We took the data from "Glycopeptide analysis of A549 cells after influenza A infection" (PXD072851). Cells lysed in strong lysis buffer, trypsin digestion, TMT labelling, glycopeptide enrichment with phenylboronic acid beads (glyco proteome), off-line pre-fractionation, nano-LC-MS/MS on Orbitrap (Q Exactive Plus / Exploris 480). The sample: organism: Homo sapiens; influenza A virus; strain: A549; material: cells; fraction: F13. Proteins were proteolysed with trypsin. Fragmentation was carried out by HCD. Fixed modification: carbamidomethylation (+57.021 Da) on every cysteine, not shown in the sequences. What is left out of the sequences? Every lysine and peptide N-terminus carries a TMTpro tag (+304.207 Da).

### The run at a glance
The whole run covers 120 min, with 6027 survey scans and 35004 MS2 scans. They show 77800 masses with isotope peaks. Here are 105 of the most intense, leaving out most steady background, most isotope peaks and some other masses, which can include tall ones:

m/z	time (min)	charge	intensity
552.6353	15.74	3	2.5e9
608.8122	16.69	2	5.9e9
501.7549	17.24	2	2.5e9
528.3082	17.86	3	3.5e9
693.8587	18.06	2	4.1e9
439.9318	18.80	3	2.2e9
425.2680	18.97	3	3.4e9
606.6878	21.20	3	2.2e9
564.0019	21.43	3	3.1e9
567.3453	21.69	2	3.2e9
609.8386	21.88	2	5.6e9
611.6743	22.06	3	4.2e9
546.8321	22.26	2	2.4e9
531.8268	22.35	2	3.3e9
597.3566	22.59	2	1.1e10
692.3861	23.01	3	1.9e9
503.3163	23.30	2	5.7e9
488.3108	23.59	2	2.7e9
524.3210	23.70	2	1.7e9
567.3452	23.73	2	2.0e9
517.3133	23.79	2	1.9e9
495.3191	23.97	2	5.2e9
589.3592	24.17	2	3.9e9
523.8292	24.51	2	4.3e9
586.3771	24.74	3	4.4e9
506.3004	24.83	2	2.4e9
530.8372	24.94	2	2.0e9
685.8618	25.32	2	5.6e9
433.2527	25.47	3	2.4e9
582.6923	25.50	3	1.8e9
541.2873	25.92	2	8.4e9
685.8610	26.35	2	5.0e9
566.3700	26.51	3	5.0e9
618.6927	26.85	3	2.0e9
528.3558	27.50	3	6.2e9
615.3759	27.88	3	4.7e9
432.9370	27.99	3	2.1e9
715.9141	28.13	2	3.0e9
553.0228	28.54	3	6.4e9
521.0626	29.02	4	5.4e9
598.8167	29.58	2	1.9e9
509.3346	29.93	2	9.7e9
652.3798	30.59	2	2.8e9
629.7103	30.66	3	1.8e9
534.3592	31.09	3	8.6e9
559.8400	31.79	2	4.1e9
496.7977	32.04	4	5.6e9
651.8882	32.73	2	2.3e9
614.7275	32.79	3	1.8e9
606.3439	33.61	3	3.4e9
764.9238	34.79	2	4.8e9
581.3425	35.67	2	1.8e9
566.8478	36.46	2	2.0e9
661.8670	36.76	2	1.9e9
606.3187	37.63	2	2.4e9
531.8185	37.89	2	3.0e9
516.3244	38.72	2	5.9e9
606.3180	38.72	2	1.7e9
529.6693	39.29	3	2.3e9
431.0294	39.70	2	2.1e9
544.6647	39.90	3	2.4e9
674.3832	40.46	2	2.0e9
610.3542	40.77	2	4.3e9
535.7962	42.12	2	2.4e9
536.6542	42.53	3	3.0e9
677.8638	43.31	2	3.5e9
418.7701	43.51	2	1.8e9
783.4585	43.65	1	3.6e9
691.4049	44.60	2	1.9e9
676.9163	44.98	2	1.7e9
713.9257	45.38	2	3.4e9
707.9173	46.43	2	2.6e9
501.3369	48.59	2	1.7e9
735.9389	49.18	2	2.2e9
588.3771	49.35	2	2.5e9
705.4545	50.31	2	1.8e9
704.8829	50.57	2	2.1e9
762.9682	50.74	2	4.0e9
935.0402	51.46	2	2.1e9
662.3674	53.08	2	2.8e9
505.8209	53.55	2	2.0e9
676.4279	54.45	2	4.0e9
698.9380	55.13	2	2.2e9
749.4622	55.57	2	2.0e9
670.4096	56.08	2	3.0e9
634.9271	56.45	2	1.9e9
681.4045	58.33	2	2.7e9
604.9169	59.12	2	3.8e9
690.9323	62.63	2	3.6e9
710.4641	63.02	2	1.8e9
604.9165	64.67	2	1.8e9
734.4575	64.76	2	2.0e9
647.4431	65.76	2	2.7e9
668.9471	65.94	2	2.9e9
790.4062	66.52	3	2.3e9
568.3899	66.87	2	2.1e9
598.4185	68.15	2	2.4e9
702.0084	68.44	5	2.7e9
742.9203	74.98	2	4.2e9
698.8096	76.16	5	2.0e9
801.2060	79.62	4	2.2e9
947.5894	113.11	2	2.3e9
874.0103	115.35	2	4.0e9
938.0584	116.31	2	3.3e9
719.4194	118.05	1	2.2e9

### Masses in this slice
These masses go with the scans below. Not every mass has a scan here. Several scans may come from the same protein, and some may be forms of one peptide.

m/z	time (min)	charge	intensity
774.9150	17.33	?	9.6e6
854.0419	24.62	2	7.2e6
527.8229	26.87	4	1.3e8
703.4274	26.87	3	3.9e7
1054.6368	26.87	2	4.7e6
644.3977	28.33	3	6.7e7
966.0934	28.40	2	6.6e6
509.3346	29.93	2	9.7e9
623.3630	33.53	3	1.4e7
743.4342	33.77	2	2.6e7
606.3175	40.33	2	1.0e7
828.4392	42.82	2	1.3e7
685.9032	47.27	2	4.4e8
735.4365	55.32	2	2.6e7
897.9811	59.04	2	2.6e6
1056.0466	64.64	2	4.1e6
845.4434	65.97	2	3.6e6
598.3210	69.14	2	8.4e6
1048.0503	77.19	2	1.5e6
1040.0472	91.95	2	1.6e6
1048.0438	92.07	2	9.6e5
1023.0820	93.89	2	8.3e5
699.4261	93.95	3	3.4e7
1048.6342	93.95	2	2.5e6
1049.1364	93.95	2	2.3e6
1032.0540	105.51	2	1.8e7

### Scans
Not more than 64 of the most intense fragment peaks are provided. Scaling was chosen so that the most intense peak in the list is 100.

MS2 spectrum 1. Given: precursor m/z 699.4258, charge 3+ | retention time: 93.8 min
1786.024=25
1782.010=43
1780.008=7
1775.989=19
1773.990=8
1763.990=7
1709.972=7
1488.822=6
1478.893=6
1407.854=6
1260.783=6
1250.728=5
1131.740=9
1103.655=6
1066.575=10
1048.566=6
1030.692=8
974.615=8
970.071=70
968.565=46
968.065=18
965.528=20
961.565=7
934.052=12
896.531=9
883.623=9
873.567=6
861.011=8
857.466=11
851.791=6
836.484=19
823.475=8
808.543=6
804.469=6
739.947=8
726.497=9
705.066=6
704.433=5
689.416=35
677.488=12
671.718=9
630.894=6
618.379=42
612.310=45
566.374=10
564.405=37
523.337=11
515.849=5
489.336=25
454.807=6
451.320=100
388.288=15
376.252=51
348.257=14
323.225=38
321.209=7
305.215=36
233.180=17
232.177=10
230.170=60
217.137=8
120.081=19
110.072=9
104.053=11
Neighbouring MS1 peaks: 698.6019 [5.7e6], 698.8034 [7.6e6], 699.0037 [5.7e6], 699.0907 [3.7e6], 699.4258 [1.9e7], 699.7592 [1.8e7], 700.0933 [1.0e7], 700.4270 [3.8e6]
Top hit: ALEAFETFKK
Posterior probability: 99%
Competing matches: -
From: Sorbitol dehydrogenase (SORD, Q00796)
What each peak is:
* 120.08 = immonium F
* 305.22 = intact tag
* 348.26 = a1
* 376.25 = b1
* 451.32 = y1
* 489.34 = b2
* 515.85 = y3^2+
* 566.37 = y4^2+
* 618.38 = b3
* 630.89 = y5^2+
* 689.42 = b4
* 704.43 = y6^2+
* 739.95 = y7^2+
* 804.47 = y8^2+
* 823.48 = b9^2+
* 836.48 = b5
* 861.01 = y9^2+
* 883.62 = y2
* 965.53 = b6
* 1030.69 = y3
* 1048.57 = b7-18
* 1066.58 = b7
* 1131.74 = y4
* 1260.78 = y5
* 1407.85 = y6
* 1478.89 = y7

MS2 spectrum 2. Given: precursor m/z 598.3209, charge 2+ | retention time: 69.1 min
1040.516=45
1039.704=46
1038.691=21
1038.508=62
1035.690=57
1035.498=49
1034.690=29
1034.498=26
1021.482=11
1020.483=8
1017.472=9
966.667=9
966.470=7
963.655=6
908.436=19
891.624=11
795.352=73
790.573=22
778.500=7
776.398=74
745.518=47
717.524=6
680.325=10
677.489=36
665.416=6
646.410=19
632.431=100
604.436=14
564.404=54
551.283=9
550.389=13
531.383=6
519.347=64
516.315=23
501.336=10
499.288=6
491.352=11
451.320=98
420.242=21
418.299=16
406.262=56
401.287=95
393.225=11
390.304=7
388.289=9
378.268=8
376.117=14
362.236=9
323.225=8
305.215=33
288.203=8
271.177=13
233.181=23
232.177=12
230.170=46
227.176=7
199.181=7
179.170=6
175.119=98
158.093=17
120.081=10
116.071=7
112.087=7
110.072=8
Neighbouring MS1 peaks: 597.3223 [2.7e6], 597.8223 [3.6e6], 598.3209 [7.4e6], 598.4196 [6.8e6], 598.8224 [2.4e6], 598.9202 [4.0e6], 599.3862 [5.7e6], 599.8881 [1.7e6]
Top hit: DMEDLLR
Posterior probability: 99%
Competing matches: -
From: Rho guanine nucleotide exchange factor 1 (ARHGEF1, Q92888)
What each peak is:
* 112.09 = immonium R-17
* 158.09 = y1-17
* 175.12 = y1
* 271.18 = y2-17
* 288.20 = y2
* 305.22 = intact tag
* 376.12 = internal MED
* 401.29 = y3
* 420.24 = b1
* 499.29 = y4-17
* 516.32 = y4
* 551.28 = b2
* 680.33 = b3
* 776.40 = y6
* 795.35 = b4
* 908.44 = b5

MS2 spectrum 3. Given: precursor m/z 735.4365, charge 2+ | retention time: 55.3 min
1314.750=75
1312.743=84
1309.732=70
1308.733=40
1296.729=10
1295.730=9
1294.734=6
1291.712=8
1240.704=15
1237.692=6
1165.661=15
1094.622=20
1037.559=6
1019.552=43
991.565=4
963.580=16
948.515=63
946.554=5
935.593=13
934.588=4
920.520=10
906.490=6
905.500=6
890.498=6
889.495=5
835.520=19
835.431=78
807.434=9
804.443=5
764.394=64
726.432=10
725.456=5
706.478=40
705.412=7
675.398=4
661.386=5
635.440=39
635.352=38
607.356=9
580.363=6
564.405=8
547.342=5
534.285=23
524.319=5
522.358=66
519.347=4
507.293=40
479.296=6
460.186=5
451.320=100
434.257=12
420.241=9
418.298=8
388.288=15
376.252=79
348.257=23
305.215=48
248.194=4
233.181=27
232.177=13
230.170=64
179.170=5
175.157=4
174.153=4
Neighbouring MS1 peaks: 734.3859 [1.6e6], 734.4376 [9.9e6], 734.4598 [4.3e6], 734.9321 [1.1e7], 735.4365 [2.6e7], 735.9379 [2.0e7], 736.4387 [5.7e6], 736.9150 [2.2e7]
Top hit: AMQEALAK
Posterior probability: 99%
Competing matches: -
From: Eukaryotic translation initiation factor 5B (EIF5B, O60841)
What each peak is:
* 305.22 = intact tag
* 348.26 = a1
* 376.25 = b1
* 451.32 = y1
* 460.19 = internal MQEA
* 479.30 = a2
* 507.29 = b2
* 522.36 = y2
* 607.36 = a3
* 635.35 = b3
* 635.44 = y3
* 706.48 = y4
* 726.43 = parent-18^2+
* 764.39 = b4
* 807.43 = a5
* 835.43 = b5
* 835.52 = y5
* 920.52 = a6
* 946.55 = y6-17
* 948.52 = b6
* 963.58 = y6
* 1019.55 = b7
* 1094.62 = y7

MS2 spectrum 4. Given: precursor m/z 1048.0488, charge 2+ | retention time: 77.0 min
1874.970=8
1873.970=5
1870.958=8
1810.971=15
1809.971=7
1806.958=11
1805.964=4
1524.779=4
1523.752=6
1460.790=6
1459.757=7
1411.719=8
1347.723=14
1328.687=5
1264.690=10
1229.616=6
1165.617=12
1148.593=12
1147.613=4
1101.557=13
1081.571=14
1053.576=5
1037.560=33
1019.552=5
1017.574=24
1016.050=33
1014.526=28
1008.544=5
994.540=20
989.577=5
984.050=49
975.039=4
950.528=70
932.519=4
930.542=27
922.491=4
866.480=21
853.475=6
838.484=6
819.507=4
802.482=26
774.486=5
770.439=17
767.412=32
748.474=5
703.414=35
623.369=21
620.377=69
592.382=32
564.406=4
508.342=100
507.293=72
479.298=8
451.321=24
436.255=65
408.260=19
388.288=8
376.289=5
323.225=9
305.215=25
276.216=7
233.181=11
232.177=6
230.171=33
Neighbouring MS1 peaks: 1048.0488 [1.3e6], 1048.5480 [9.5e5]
Top hit: MAIM(+15.99)VQSPM(+15.99)FDGK
Posterior probability: 99%
Competing matches: -
From: Poly [ADP-ribose] polymerase 1 (PARP1, P09874)
What each peak is:
* 305.22 = intact tag
* 408.26 = a1
* 436.26 = b1
* 451.32 = y1
* 479.30 = a2
* 507.29 = b2
* 508.34 = y2
* 592.38 = a3
* 620.38 = b3
* 623.37 = y3
* 703.41 = b4-64
* 767.41 = b4
* 770.44 = y4
* 802.48 = b5-64
* 838.48 = a5
* 853.48 = y5-64
* 866.48 = b5
* 930.54 = b6-64
* 950.53 = y6-64
* 994.54 = b6
* 1014.53 = y6
* 1016.05 = parent-64^2+
* 1017.57 = b7-64
* 1037.56 = y7-64
* 1053.58 = a7
* 1081.57 = b7
* 1101.56 = y7
* 1165.62 = y8-64
* 1229.62 = y8
* 1264.69 = y9-64
* 1328.69 = y9
* 1411.72 = y10-64
* 1523.75 = b11-64

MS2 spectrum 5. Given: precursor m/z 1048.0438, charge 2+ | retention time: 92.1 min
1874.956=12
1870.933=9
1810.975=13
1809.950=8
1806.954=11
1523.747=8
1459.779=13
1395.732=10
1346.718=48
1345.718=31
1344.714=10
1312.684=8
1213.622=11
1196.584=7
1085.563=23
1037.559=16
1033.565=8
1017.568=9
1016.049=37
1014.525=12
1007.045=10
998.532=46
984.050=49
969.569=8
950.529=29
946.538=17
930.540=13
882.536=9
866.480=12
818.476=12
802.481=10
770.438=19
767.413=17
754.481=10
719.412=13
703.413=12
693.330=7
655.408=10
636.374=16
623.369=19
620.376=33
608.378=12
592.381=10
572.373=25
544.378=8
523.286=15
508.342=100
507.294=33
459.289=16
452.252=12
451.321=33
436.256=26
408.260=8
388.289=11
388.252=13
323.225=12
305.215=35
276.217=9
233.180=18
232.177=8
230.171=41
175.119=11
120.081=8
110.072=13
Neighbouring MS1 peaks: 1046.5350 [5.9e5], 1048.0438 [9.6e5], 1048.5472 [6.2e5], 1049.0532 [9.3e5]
The same precursor as scan 4, but 15 min later. A modification may sit on another residue here, which would move the fragments between the two sites. Recurring here: that scan's y1, y2, y3 and y4.
Top hit: M(+15.99)AIM(+15.99)VQSPMFDGK
Posterior probability: 85%
Competing matches: -
From: Poly [ADP-ribose] polymerase 1 (PARP1, P09874)
What each peak is:
* 120.08 = immonium F
* 305.22 = intact tag
* 451.32 = y1
* 452.25 = b1
* 459.29 = b2-64
* 508.34 = y2
* 523.29 = b2
* 572.37 = b3-64
* 608.38 = a3
* 623.37 = y3
* 636.37 = b3
* 719.41 = b4-64
* 770.44 = y4
* 818.48 = b5-64
* 946.54 = b6-64
* 998.53 = y6
* 1016.05 = parent-64^2+
* 1033.57 = b7-64
* 1085.56 = y7
* 1213.62 = y8
* 1312.68 = y9
* 1395.73 = y10-64

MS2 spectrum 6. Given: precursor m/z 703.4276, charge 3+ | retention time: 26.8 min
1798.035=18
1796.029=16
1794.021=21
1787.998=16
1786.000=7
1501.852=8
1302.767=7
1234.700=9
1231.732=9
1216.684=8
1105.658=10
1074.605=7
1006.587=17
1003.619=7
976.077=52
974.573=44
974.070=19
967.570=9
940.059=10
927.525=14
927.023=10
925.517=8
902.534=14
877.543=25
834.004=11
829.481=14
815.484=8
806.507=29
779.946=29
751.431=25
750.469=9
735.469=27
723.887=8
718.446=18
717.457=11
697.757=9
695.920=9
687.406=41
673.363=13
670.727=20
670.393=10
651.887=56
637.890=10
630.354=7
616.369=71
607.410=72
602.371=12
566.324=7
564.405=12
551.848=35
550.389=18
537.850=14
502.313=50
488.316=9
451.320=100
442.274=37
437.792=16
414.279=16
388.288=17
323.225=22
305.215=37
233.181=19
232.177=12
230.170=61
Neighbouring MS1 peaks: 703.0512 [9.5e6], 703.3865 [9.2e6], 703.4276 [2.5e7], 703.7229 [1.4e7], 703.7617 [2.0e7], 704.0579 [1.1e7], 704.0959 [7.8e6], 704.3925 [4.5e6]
Top hit: HKEVEAAQGVK
Posterior probability: 99%
Competing matches: -
From: Eukaryotic translation initiation factor 5B (EIF5B, O60841)
What each peak is:
* 305.22 = intact tag
* 414.28 = a1
* 437.79 = b2^2+
* 442.27 = b1
* 451.32 = y1
* 502.31 = b3^2+
* 550.39 = y2
* 551.85 = b4^2+
* 607.41 = y3
* 616.37 = b5^2+
* 651.89 = b6^2+
* 687.41 = b7^2+
* 697.76 = parent-17^3+
* 717.46 = y4-18
* 718.45 = y4-17
* 735.47 = y4
* 751.43 = b8^2+
* 779.95 = b9^2+
* 806.51 = y5
* 829.48 = b10^2+
* 834.00 = y10^2+
* 877.54 = y6
* 1003.62 = b3
* 1006.59 = y7
* 1105.66 = y8
* 1216.68 = y9-18
* 1231.73 = b5
* 1234.70 = y9
* 1302.77 = b6
* 1501.85 = b8

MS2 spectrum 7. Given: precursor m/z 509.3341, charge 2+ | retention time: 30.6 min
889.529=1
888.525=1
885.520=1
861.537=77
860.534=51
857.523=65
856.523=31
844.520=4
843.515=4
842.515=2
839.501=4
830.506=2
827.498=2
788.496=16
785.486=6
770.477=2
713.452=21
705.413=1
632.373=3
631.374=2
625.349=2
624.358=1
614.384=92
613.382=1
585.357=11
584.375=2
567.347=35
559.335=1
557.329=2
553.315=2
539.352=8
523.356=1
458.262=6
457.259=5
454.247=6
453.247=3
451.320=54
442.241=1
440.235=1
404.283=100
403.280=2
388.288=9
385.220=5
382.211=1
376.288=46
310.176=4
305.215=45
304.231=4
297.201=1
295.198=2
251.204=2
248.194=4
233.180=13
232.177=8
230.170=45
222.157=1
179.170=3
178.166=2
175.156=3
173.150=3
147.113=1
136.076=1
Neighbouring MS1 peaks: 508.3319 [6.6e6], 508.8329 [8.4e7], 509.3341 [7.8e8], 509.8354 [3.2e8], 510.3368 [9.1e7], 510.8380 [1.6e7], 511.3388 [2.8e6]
Top hit: unassigned

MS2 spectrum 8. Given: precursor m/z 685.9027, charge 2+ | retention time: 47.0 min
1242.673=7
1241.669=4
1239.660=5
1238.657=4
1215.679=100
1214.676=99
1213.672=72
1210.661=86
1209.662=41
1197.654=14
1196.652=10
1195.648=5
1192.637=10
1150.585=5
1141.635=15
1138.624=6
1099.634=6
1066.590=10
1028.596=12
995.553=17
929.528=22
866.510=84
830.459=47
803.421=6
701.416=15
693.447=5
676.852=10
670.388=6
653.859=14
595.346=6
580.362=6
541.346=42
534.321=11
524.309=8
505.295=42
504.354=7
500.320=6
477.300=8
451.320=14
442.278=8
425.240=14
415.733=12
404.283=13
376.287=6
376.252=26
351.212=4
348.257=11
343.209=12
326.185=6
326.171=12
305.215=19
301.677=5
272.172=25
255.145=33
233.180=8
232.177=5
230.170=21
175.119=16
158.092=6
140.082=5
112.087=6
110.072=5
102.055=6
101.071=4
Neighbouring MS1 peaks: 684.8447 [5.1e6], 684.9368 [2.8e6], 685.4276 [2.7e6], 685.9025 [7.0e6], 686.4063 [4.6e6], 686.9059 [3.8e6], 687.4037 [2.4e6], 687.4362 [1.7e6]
Top hit: AEPVEVVAPR
Posterior probability: 99%
Competing matches: -
From: Poly [ADP-ribose] polymerase 1 (PARP1, P09874)
What each peak is:
* 102.06 = immonium E
* 112.09 = immonium R-17
* 158.09 = y1-17
* 175.12 = y1
* 255.15 = y2-17
* 272.17 = y2
* 305.22 = intact tag
* 326.17 = internal EPV
* 326.19 = y3-17
* 343.21 = y3
* 348.26 = a1
* 376.25 = b1
* 425.24 = internal PVEV
* 442.28 = y4
* 477.30 = a2
* 505.30 = b2
* 524.31 = internal PVEVV
* 541.35 = y5
* 595.35 = internal PVEVVA
* 670.39 = y6
* 701.42 = b4
* 830.46 = b5
* 866.51 = y8
* 929.53 = b6
* 995.55 = y9
* 1028.60 = b7
* 1099.63 = b8

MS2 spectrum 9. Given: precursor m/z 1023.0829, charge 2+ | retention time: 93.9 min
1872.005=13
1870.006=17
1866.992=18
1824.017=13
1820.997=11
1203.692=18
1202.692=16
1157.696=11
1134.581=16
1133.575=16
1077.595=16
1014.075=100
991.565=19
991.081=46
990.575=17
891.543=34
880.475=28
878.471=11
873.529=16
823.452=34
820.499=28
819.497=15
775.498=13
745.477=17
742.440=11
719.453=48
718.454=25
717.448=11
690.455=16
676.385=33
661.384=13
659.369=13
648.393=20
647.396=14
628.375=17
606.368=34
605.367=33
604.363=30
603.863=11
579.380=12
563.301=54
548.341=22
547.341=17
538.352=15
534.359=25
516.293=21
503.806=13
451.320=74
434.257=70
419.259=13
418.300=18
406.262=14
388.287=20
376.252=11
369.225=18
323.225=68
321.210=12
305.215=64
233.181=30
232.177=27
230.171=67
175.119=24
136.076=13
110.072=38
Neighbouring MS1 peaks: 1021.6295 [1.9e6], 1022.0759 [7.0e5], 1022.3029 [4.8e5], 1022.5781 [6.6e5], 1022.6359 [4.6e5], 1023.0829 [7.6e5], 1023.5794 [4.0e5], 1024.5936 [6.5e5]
Top hit: not identified

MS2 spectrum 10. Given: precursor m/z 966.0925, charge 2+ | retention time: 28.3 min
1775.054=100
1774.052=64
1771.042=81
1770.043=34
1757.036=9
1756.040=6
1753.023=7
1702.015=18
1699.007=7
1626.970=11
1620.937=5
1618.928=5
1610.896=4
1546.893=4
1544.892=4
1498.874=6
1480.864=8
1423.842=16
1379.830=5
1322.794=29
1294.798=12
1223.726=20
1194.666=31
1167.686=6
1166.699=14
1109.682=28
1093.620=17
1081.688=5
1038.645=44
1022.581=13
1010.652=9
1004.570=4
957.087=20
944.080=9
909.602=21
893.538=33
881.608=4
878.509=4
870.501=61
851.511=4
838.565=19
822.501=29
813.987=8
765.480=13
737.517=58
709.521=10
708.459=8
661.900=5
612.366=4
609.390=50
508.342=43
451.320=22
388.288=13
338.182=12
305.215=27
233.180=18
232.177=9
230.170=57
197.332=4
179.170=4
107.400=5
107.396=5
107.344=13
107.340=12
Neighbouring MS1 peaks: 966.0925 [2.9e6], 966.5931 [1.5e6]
Top hit: KTAEAGGVTGK
Posterior probability: 99%
Competing matches: -
From: Poly [ADP-ribose] polymerase 1 (PARP1, P09874)
What each peak is:
* 305.22 = intact tag
* 451.32 = y1
* 508.34 = y2
* 609.39 = y3
* 612.37 = b7^2+
* 661.90 = b8^2+
* 708.46 = y4
* 709.52 = a1
* 737.52 = b1
* 765.48 = y5
* 822.50 = y6
* 838.57 = b2
* 881.61 = a3
* 893.54 = y7
* 909.60 = b3
* 957.09 = parent-18^2+
* 1004.57 = y8-18
* 1010.65 = a4
* 1022.58 = y8
* 1038.65 = b4
* 1081.69 = a5
* 1093.62 = y9
* 1109.68 = b5
* 1166.70 = b6
* 1194.67 = y10
* 1223.73 = b7
* 1294.80 = a8
* 1322.79 = b8
* 1423.84 = b9
* 1480.86 = b10

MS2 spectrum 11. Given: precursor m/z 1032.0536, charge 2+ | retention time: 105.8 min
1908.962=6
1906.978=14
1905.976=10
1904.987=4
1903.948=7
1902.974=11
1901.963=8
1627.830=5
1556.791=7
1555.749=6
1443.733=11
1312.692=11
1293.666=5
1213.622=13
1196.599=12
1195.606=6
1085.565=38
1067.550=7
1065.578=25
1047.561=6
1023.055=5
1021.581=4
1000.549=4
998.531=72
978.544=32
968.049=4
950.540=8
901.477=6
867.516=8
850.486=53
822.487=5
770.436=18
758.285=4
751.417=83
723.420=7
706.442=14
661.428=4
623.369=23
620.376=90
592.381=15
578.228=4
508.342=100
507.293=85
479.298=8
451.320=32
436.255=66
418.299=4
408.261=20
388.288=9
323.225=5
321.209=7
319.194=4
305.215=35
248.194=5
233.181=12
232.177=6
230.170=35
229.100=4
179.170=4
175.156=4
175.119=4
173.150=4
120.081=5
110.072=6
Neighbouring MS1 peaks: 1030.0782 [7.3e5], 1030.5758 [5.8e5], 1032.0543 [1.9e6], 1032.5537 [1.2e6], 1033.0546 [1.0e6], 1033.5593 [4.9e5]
Relative to scan 5, this peptide measures about 31.98 Da lighter. The peaks in common include that scan's y1, y2, y3, y4, y6, y7, y8 and y9.
Top hit: MAIMVQSPMFDGK
Posterior probability: 99%
Competing matches: -
From: Poly [ADP-ribose] polymerase 1 (PARP1, P09874)
What each peak is:
* 120.08 = immonium F
* 229.10 = internal PM
* 305.22 = intact tag
* 408.26 = a1
* 436.26 = b1
* 451.32 = y1
* 479.30 = a2
* 507.29 = b2
* 508.34 = y2
* 592.38 = a3
* 620.38 = b3
* 623.37 = y3
* 723.42 = a4
* 751.42 = b4
* 770.44 = y4
* 822.49 = a5
* 850.49 = b5
* 901.48 = y5
* 978.54 = b6
* 998.53 = y6
* 1023.06 = parent-18^2+
* 1047.56 = b7-18
* 1065.58 = b7
* 1067.55 = y7-18
* 1085.57 = y7
* 1195.61 = y8-18
* 1196.60 = y8-17
* 1213.62 = y8
* 1293.67 = b9
* 1312.69 = y9
* 1443.73 = y10

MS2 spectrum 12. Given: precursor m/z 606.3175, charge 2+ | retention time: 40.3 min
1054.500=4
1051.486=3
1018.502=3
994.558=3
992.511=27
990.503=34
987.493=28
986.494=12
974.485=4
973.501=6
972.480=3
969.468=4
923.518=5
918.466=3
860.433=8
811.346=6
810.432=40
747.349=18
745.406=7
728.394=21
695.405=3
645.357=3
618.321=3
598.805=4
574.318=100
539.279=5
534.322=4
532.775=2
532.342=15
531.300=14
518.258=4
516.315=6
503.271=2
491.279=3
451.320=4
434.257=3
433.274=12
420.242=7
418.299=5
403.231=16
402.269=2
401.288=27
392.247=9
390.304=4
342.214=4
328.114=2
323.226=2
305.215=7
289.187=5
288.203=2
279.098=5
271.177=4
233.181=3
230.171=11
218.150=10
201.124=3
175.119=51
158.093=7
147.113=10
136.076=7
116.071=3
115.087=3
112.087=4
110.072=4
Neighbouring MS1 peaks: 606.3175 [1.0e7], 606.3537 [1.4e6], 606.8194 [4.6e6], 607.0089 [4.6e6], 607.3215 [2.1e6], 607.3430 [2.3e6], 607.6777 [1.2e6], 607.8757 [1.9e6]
Compared with scan 2, the neutral mass is about 15.99 Da heavier. Shared peaks include scan 2's b1, y1, y2, y3 and y4. Moved by the same mass: that scan's b4 to 811.35.
Top hit: DM(+15.99)EDLLR
Posterior probability: 99%
Competing matches: -
From: Rho guanine nucleotide exchange factor 1 (ARHGEF1, Q92888)
What each peak is:
* 112.09 = immonium R-17
* 158.09 = y1-17
* 175.12 = y1
* 271.18 = y2-17
* 288.20 = y2
* 305.22 = intact tag
* 392.25 = a1
* 401.29 = y3
* 420.24 = b1
* 516.32 = y4
* 539.28 = a2
* 574.32 = parent-64^2+
* 645.36 = y5
* 728.39 = y6-64
* 747.35 = b4-64
* 811.35 = b4
* 860.43 = b5-64

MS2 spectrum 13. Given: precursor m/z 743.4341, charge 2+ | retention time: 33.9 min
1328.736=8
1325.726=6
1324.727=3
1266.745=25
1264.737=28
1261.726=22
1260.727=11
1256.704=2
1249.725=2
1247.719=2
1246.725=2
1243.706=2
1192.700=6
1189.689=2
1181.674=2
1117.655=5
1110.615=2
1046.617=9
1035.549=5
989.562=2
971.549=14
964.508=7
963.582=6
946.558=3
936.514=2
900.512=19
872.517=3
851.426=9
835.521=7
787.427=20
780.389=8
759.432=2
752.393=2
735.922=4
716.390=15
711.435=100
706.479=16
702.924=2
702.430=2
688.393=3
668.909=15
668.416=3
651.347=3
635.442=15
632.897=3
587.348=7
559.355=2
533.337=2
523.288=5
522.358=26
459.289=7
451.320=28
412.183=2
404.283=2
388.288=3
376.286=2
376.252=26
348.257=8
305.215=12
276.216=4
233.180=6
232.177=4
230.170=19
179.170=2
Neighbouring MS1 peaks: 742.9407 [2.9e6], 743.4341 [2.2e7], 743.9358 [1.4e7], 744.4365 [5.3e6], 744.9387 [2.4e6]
Compared with scan 3, the neutral mass is about 16.00 Da heavier. The peaks in common include scan 3's b1, y1, y2, y3, y4, y5 and y6. Moved by the same mass: scan 3's b2 to 523.29, b3 to 651.35, b4 to 780.39, b5 to 851.43, b6 to 964.51.
Top hit: AM(+15.99)QEALAK
Posterior probability: 99%
Competing matches: -
From: Eukaryotic translation initiation factor 5B (EIF5B, O60841)
What each peak is:
* 305.22 = intact tag
* 348.26 = a1
* 376.25 = b1
* 451.32 = y1
* 459.29 = b2-64
* 522.36 = y2
* 523.29 = b2
* 587.35 = b3-64
* 635.44 = y3
* 651.35 = b3
* 706.48 = y4
* 711.44 = parent-64^2+
* 716.39 = b4-64
* 752.39 = a4
* 780.39 = b4
* 787.43 = b5-64
* 835.52 = y5
* 851.43 = b5
* 900.51 = b6-64
* 936.51 = a6
* 946.56 = y6-17
* 963.58 = y6
* 964.51 = b6
* 971.55 = b7-64
* 1035.55 = b7
* 1046.62 = y7-64
* 1110.62 = y7

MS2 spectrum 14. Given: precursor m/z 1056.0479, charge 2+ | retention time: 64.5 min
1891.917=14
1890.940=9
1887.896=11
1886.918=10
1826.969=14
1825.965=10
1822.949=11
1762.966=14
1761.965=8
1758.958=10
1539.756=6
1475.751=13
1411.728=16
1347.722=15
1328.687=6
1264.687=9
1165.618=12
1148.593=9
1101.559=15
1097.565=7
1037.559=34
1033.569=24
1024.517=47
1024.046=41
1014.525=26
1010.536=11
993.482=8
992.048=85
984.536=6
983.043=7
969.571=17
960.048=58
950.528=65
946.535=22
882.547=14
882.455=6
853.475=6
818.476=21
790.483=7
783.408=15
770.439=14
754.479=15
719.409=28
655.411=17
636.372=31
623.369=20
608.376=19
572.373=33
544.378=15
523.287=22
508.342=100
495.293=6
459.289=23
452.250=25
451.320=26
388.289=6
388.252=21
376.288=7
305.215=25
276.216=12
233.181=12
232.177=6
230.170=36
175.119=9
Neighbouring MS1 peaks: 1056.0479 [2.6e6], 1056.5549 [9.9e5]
Top hit: MAIM(+31.99)VQSPM(+15.99)FDGK
Posterior probability: 50%
Competing matches: M(+31.99)AIMVQSPM(+15.99)FDGK (confidence 40%)
Same sequence; the site is what is uncertain.
From: Poly [ADP-ribose] polymerase 1 (PARP1, P09874)
What each peak is under the best match:
* 305.22 = intact tag
* 451.32 = y1
* 508.34 = y2
* 623.37 = y3
* 770.44 = y4
* 783.41 = b4
* 853.48 = y5-64
* 950.53 = y6-64
* 1010.54 = b6
* 1014.53 = y6
* 1024.05 = parent-64^2+
* 1037.56 = y7-64
* 1097.57 = b7
* 1101.56 = y7
* 1165.62 = y8-64
* 1264.69 = y9-64
* 1328.69 = y9
* 1539.76 = b11-64

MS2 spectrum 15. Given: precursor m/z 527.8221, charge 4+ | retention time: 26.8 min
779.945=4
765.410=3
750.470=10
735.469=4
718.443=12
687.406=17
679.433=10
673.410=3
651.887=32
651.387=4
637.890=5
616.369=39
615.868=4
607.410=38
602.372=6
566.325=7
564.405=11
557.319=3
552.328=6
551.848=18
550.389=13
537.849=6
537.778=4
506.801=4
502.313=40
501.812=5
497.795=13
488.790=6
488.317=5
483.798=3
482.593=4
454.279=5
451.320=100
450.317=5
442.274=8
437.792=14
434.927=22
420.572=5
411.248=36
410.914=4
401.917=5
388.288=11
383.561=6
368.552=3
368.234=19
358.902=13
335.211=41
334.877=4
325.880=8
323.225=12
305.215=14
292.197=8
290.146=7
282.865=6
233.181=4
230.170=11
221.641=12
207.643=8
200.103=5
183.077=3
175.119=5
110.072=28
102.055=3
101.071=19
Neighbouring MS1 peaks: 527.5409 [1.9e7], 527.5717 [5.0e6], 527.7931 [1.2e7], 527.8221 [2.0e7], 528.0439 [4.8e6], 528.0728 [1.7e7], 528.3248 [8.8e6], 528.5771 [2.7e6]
The same neutral mass as scan 6, at another charge and at about the same time. Shared peaks include scan 6's b5^2+, b6^2+, b7^2+, b9^2+, y1, y2, y3 and y4.
Top hit: HKEVEAAQGVK
Posterior probability: 99%
Competing matches: -
From: Eukaryotic translation initiation factor 5B (EIF5B, O60841)
What each peak is:
* 101.07 = immonium Q
* 102.06 = immonium E
* 110.07 = immonium H
* 200.10 = internal AQ
* 221.64 = b1^2+
* 292.20 = b2^3+
* 305.22 = intact tag
* 335.21 = b3^3+
* 368.23 = y4^2+
* 411.25 = b5^3+
* 434.93 = b6^3+
* 437.79 = b2^2+
* 442.27 = b1
* 451.32 = y1
* 502.31 = b3^2+
* 550.39 = y2
* 551.85 = b4^2+
* 607.41 = y3
* 616.37 = b5^2+
* 651.89 = b6^2+
* 687.41 = b7^2+
* 718.44 = y4-17
* 735.47 = y4
* 779.95 = b9^2+

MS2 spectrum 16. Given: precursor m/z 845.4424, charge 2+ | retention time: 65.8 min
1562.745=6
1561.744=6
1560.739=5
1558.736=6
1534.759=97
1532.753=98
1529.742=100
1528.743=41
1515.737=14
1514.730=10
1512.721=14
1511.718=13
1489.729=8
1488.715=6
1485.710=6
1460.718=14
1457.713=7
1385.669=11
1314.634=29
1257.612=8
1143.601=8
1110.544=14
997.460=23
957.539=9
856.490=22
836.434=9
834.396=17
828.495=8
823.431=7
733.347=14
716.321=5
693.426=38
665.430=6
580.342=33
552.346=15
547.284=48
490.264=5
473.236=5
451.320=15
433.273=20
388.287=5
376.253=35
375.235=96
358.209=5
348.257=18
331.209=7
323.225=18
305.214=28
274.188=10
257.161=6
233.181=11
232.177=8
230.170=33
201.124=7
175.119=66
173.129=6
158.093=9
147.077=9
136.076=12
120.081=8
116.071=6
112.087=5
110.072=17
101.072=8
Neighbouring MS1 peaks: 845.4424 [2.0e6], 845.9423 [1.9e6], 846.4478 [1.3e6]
Top hit: AGFLYTGEGDTVR
Posterior probability: 99%
Competing matches: -
From: E3 ubiquitin-protein ligase XIAP (XIAP, P98170)
What each peak is:
* 112.09 = immonium R-17
* 120.08 = immonium F
* 136.08 = immonium Y
* 158.09 = y1-17
* 173.13 = internal TV-28
* 175.12 = y1
* 201.12 = internal TV
* 257.16 = y2-17
* 274.19 = y2
* 305.21 = intact tag
* 348.26 = a1
* 358.21 = y3-17
* 375.24 = y3
* 376.25 = b1
* 433.27 = b2
* 473.24 = y4-17
* 490.26 = y4
* 547.28 = y5
* 552.35 = a3
* 580.34 = b3
* 665.43 = a4
* 693.43 = b4
* 716.32 = y7-17
* 733.35 = y7
* 828.50 = a5
* 834.40 = y8
* 836.43 = parent-18^2+
* 856.49 = b5
* 957.54 = b6
* 997.46 = y9
* 1110.54 = y10
* 1143.60 = b8
* 1257.61 = y11
* 1314.63 = y12

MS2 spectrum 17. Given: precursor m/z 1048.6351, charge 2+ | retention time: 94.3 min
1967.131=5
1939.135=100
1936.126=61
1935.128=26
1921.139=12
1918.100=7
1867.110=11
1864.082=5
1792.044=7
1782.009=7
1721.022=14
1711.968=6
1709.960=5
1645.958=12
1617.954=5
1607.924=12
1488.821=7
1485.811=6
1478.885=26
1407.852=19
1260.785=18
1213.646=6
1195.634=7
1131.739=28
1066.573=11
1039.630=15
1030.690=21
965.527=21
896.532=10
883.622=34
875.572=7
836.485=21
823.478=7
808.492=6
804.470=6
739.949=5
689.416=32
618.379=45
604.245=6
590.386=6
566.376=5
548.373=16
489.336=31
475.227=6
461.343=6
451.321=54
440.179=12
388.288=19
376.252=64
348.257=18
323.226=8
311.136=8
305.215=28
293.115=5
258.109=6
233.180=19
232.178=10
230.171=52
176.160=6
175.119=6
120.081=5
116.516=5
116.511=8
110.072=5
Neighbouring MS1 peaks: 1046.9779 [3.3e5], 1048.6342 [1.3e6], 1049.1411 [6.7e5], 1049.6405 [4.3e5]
The same neutral mass as scan 1, at another charge and at about the same time. Shared peaks include that scan's y2, y3, y4, y5, y6, y7, y7^2+ and y8^2+.
Top hit: ALEAFETFKK
Posterior probability: 99%
Competing matches: -
From: Sorbitol dehydrogenase (SORD, Q00796)
What each peak is:
* 120.08 = immonium F
* 305.22 = intact tag
* 348.26 = a1
* 376.25 = b1
* 451.32 = y1
* 461.34 = a2
* 489.34 = b2
* 590.39 = a3
* 618.38 = b3
* 689.42 = b4
* 739.95 = y7^2+
* 804.47 = y8^2+
* 808.49 = a5
* 823.48 = b9^2+
* 836.49 = b5
* 883.62 = y2
* 965.53 = b6
* 1030.69 = y3
* 1039.63 = parent-18^2+
* 1066.57 = b7
* 1131.74 = y4
* 1195.63 = b8-18
* 1213.65 = b8
* 1260.79 = y5
* 1407.85 = y6
* 1478.89 = y7
* 1607.92 = y8
* 1617.95 = a9
* 1645.96 = b9
* 1721.02 = y9

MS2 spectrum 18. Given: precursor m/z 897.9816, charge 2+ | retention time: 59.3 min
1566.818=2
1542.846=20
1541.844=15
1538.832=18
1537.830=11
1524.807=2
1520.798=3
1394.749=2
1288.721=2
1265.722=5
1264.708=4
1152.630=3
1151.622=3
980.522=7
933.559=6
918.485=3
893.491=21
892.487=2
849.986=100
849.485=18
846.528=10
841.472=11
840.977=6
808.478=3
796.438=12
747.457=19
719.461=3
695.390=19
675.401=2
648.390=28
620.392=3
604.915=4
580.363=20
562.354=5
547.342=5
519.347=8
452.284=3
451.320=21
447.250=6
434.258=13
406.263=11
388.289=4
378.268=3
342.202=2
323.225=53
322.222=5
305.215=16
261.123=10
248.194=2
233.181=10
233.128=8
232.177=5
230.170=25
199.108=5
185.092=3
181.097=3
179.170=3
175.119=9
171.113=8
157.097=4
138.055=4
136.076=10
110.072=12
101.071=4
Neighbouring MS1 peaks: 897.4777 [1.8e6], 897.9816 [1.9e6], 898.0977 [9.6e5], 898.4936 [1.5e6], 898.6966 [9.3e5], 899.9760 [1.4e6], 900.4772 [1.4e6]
Top hit: none found

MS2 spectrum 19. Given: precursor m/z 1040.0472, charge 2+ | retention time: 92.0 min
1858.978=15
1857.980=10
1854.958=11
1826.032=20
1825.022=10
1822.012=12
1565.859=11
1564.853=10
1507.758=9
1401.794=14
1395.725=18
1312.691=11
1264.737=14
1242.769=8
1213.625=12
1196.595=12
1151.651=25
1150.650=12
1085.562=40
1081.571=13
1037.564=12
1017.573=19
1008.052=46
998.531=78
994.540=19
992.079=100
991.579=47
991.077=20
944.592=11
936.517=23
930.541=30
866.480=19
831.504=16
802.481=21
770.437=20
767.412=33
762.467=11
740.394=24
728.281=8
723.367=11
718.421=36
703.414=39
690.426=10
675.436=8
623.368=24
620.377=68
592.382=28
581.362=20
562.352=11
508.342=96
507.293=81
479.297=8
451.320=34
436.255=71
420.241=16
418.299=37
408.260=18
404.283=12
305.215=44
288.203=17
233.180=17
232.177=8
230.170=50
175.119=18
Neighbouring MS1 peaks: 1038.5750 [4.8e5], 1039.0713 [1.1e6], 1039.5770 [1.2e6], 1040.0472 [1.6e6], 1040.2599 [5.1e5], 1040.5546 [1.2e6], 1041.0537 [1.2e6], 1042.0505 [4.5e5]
Compared with scan 5, this peptide measures about 15.99 Da lighter. The peaks in common include that scan's y1, y2, y3, y4, y6, y7, y8 and y9. Moved by the same mass: scan 5's b1 to 436.26, b2 to 507.29, b3 to 620.38.
Top hit: MAIM(+15.99)VQSPMFDGK
Posterior probability: 99%
Competing matches: -
From: Poly [ADP-ribose] polymerase 1 (PARP1, P09874)
What each peak is:
* 305.22 = intact tag
* 408.26 = a1
* 436.26 = b1
* 451.32 = y1
* 479.30 = a2
* 507.29 = b2
* 508.34 = y2
* 592.38 = a3
* 620.38 = b3
* 623.37 = y3
* 703.41 = b4-64
* 767.41 = b4
* 770.44 = y4
* 802.48 = b5-64
* 866.48 = b5
* 930.54 = b6-64
* 994.54 = b6
* 998.53 = y6
* 1008.05 = parent-64^2+
* 1017.57 = b7-64
* 1081.57 = b7
* 1085.56 = y7
* 1196.60 = y8-17
* 1213.63 = y8
* 1312.69 = y9
* 1395.73 = y10-64
* 1507.76 = b11-64

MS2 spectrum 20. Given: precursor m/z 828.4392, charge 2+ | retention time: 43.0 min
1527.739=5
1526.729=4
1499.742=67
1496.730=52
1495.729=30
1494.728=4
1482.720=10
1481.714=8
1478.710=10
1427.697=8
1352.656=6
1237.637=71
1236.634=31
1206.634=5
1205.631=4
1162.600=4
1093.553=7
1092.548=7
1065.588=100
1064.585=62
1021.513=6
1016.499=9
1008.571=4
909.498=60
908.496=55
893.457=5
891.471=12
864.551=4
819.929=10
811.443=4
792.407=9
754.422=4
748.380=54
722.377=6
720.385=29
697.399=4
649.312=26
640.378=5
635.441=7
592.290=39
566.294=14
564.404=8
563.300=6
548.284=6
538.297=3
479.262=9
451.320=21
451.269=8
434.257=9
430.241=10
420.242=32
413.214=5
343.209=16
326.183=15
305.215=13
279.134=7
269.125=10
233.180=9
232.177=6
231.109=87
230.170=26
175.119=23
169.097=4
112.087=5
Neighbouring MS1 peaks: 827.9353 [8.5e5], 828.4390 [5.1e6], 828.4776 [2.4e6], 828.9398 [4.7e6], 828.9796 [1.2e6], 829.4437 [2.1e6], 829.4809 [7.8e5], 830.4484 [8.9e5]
Top hit: DGDGVPGGGPLSPAR
Posterior probability: 99%
Competing matches: -
From: Rho guanine nucleotide exchange factor 1 (ARHGEF1, Q92888)
What each peak is:
* 112.09 = immonium R-17
* 175.12 = y1
* 269.13 = internal PGGG
* 305.22 = intact tag
* 326.18 = y3-17
* 343.21 = y3
* 413.21 = y4-17
* 420.24 = b1
* 430.24 = y4
* 479.26 = internal PGGGPL
* 592.29 = b3
* 640.38 = y6
* 649.31 = b4
* 697.40 = y7
* 720.39 = a5
* 748.38 = b5
* 754.42 = y8
* 811.44 = y9
* 819.93 = parent-17^2+
* 891.47 = y10-17
* 908.50 = y10
* 909.50 = y10 iso1
* 1016.50 = b9
* 1064.59 = y12
* 1236.63 = y14

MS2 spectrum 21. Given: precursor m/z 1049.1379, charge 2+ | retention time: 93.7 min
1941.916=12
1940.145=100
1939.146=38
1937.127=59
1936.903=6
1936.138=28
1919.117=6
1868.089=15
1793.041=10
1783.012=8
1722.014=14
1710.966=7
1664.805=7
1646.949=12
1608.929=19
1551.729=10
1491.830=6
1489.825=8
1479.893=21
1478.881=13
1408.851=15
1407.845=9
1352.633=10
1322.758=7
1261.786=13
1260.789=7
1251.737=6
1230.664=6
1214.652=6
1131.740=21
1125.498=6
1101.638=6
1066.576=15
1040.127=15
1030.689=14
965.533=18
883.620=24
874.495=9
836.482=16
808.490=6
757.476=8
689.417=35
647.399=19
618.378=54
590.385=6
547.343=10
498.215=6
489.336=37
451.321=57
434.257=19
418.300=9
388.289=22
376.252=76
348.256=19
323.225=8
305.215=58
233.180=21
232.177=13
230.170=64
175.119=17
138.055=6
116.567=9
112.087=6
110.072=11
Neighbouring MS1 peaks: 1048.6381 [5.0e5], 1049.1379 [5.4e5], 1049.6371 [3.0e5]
Top hit: ALEAFETFKK selected as M+1
Posterior probability: 99%
Competing matches: -
From: Sorbitol dehydrogenase (SORD, Q00796)
What each peak is:
* 305.22 = intact tag
* 348.26 = a1
* 376.25 = b1
* 451.32 = y1
* 489.34 = b2
* 590.39 = a3
* 618.38 = b3
* 689.42 = b4
* 808.49 = a5
* 836.48 = b5
* 883.62 = y2
* 965.53 = b6
* 1030.69 = y3
* 1040.13 = parent-17^2+
* 1066.58 = b7
* 1131.74 = y4
* 1260.79 = y5
* 1261.79 = y5 iso1
* 1407.85 = y6
* 1408.85 = y6 iso1
* 1478.88 = y7
* 1479.89 = y7 iso1

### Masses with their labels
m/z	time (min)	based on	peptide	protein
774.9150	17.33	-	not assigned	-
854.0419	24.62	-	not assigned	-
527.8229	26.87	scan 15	HKEVEAAQGVK	EIF5B
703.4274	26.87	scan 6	HKEVEAAQGVK	EIF5B
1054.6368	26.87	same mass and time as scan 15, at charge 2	HKEVEAAQGVK	EIF5B
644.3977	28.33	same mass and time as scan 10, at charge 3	KTAEAGGVTGK	PARP1
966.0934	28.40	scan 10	KTAEAGGVTGK	PARP1
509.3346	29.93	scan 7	not assigned	-
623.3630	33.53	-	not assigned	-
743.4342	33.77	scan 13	AM(+15.99)QEALAK	EIF5B
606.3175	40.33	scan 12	DM(+15.99)EDLLR	ARHGEF1
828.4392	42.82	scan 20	DGDGVPGGGPLSPAR	ARHGEF1
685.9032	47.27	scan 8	AEPVEVVAPR	PARP1
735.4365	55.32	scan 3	AMQEALAK	EIF5B
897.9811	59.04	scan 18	not assigned	-
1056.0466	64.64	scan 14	MAIM(+31.99)VQSPM(+15.99)FDGK (site uncertain)	PARP1
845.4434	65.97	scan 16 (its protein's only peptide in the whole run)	AGFLYTGEGDTVR	XIAP (rests on one peptide)
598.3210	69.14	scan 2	DMEDLLR	ARHGEF1
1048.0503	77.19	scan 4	MAIM(+15.99)VQSPM(+15.99)FDGK	PARP1
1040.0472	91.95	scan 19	MAIM(+15.99)VQSPMFDGK	PARP1
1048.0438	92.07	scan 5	M(+15.99)AIM(+15.99)VQSPMFDGK	PARP1
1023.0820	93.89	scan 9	not assigned	-
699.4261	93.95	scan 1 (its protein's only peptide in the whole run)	ALEAFETFKK	SORD (rests on one peptide)
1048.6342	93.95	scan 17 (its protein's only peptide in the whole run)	ALEAFETFKK	SORD (rests on one peptide)
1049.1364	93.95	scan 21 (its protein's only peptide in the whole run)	ALEAFETFKK selected as M+1	SORD (rests on one peptide)
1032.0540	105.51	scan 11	MAIMVQSPMFDGK	PARP1

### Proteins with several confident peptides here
- Scans 2, 12 and 20: 2 peptides of Rho guanine nucleotide exchange factor 1 (ARHGEF1, Q92888). These scans cover residues 608-614 and 852-866 of its 912 residues.
- Scans 3, 6, 13 and 15: 2 peptides of Eukaryotic translation initiation factor 5B (EIF5B, O60841). These scans cover residues 343-350 and 922-932 of its 1220 residues.
- Scans 4, 5, 8, 10, 11, 14 and 19: 3 peptides of Poly [ADP-ribose] polymerase 1 (PARP1, P09874). These scans cover residues 35-47, 87-97 and 487-496 of its 1014 residues.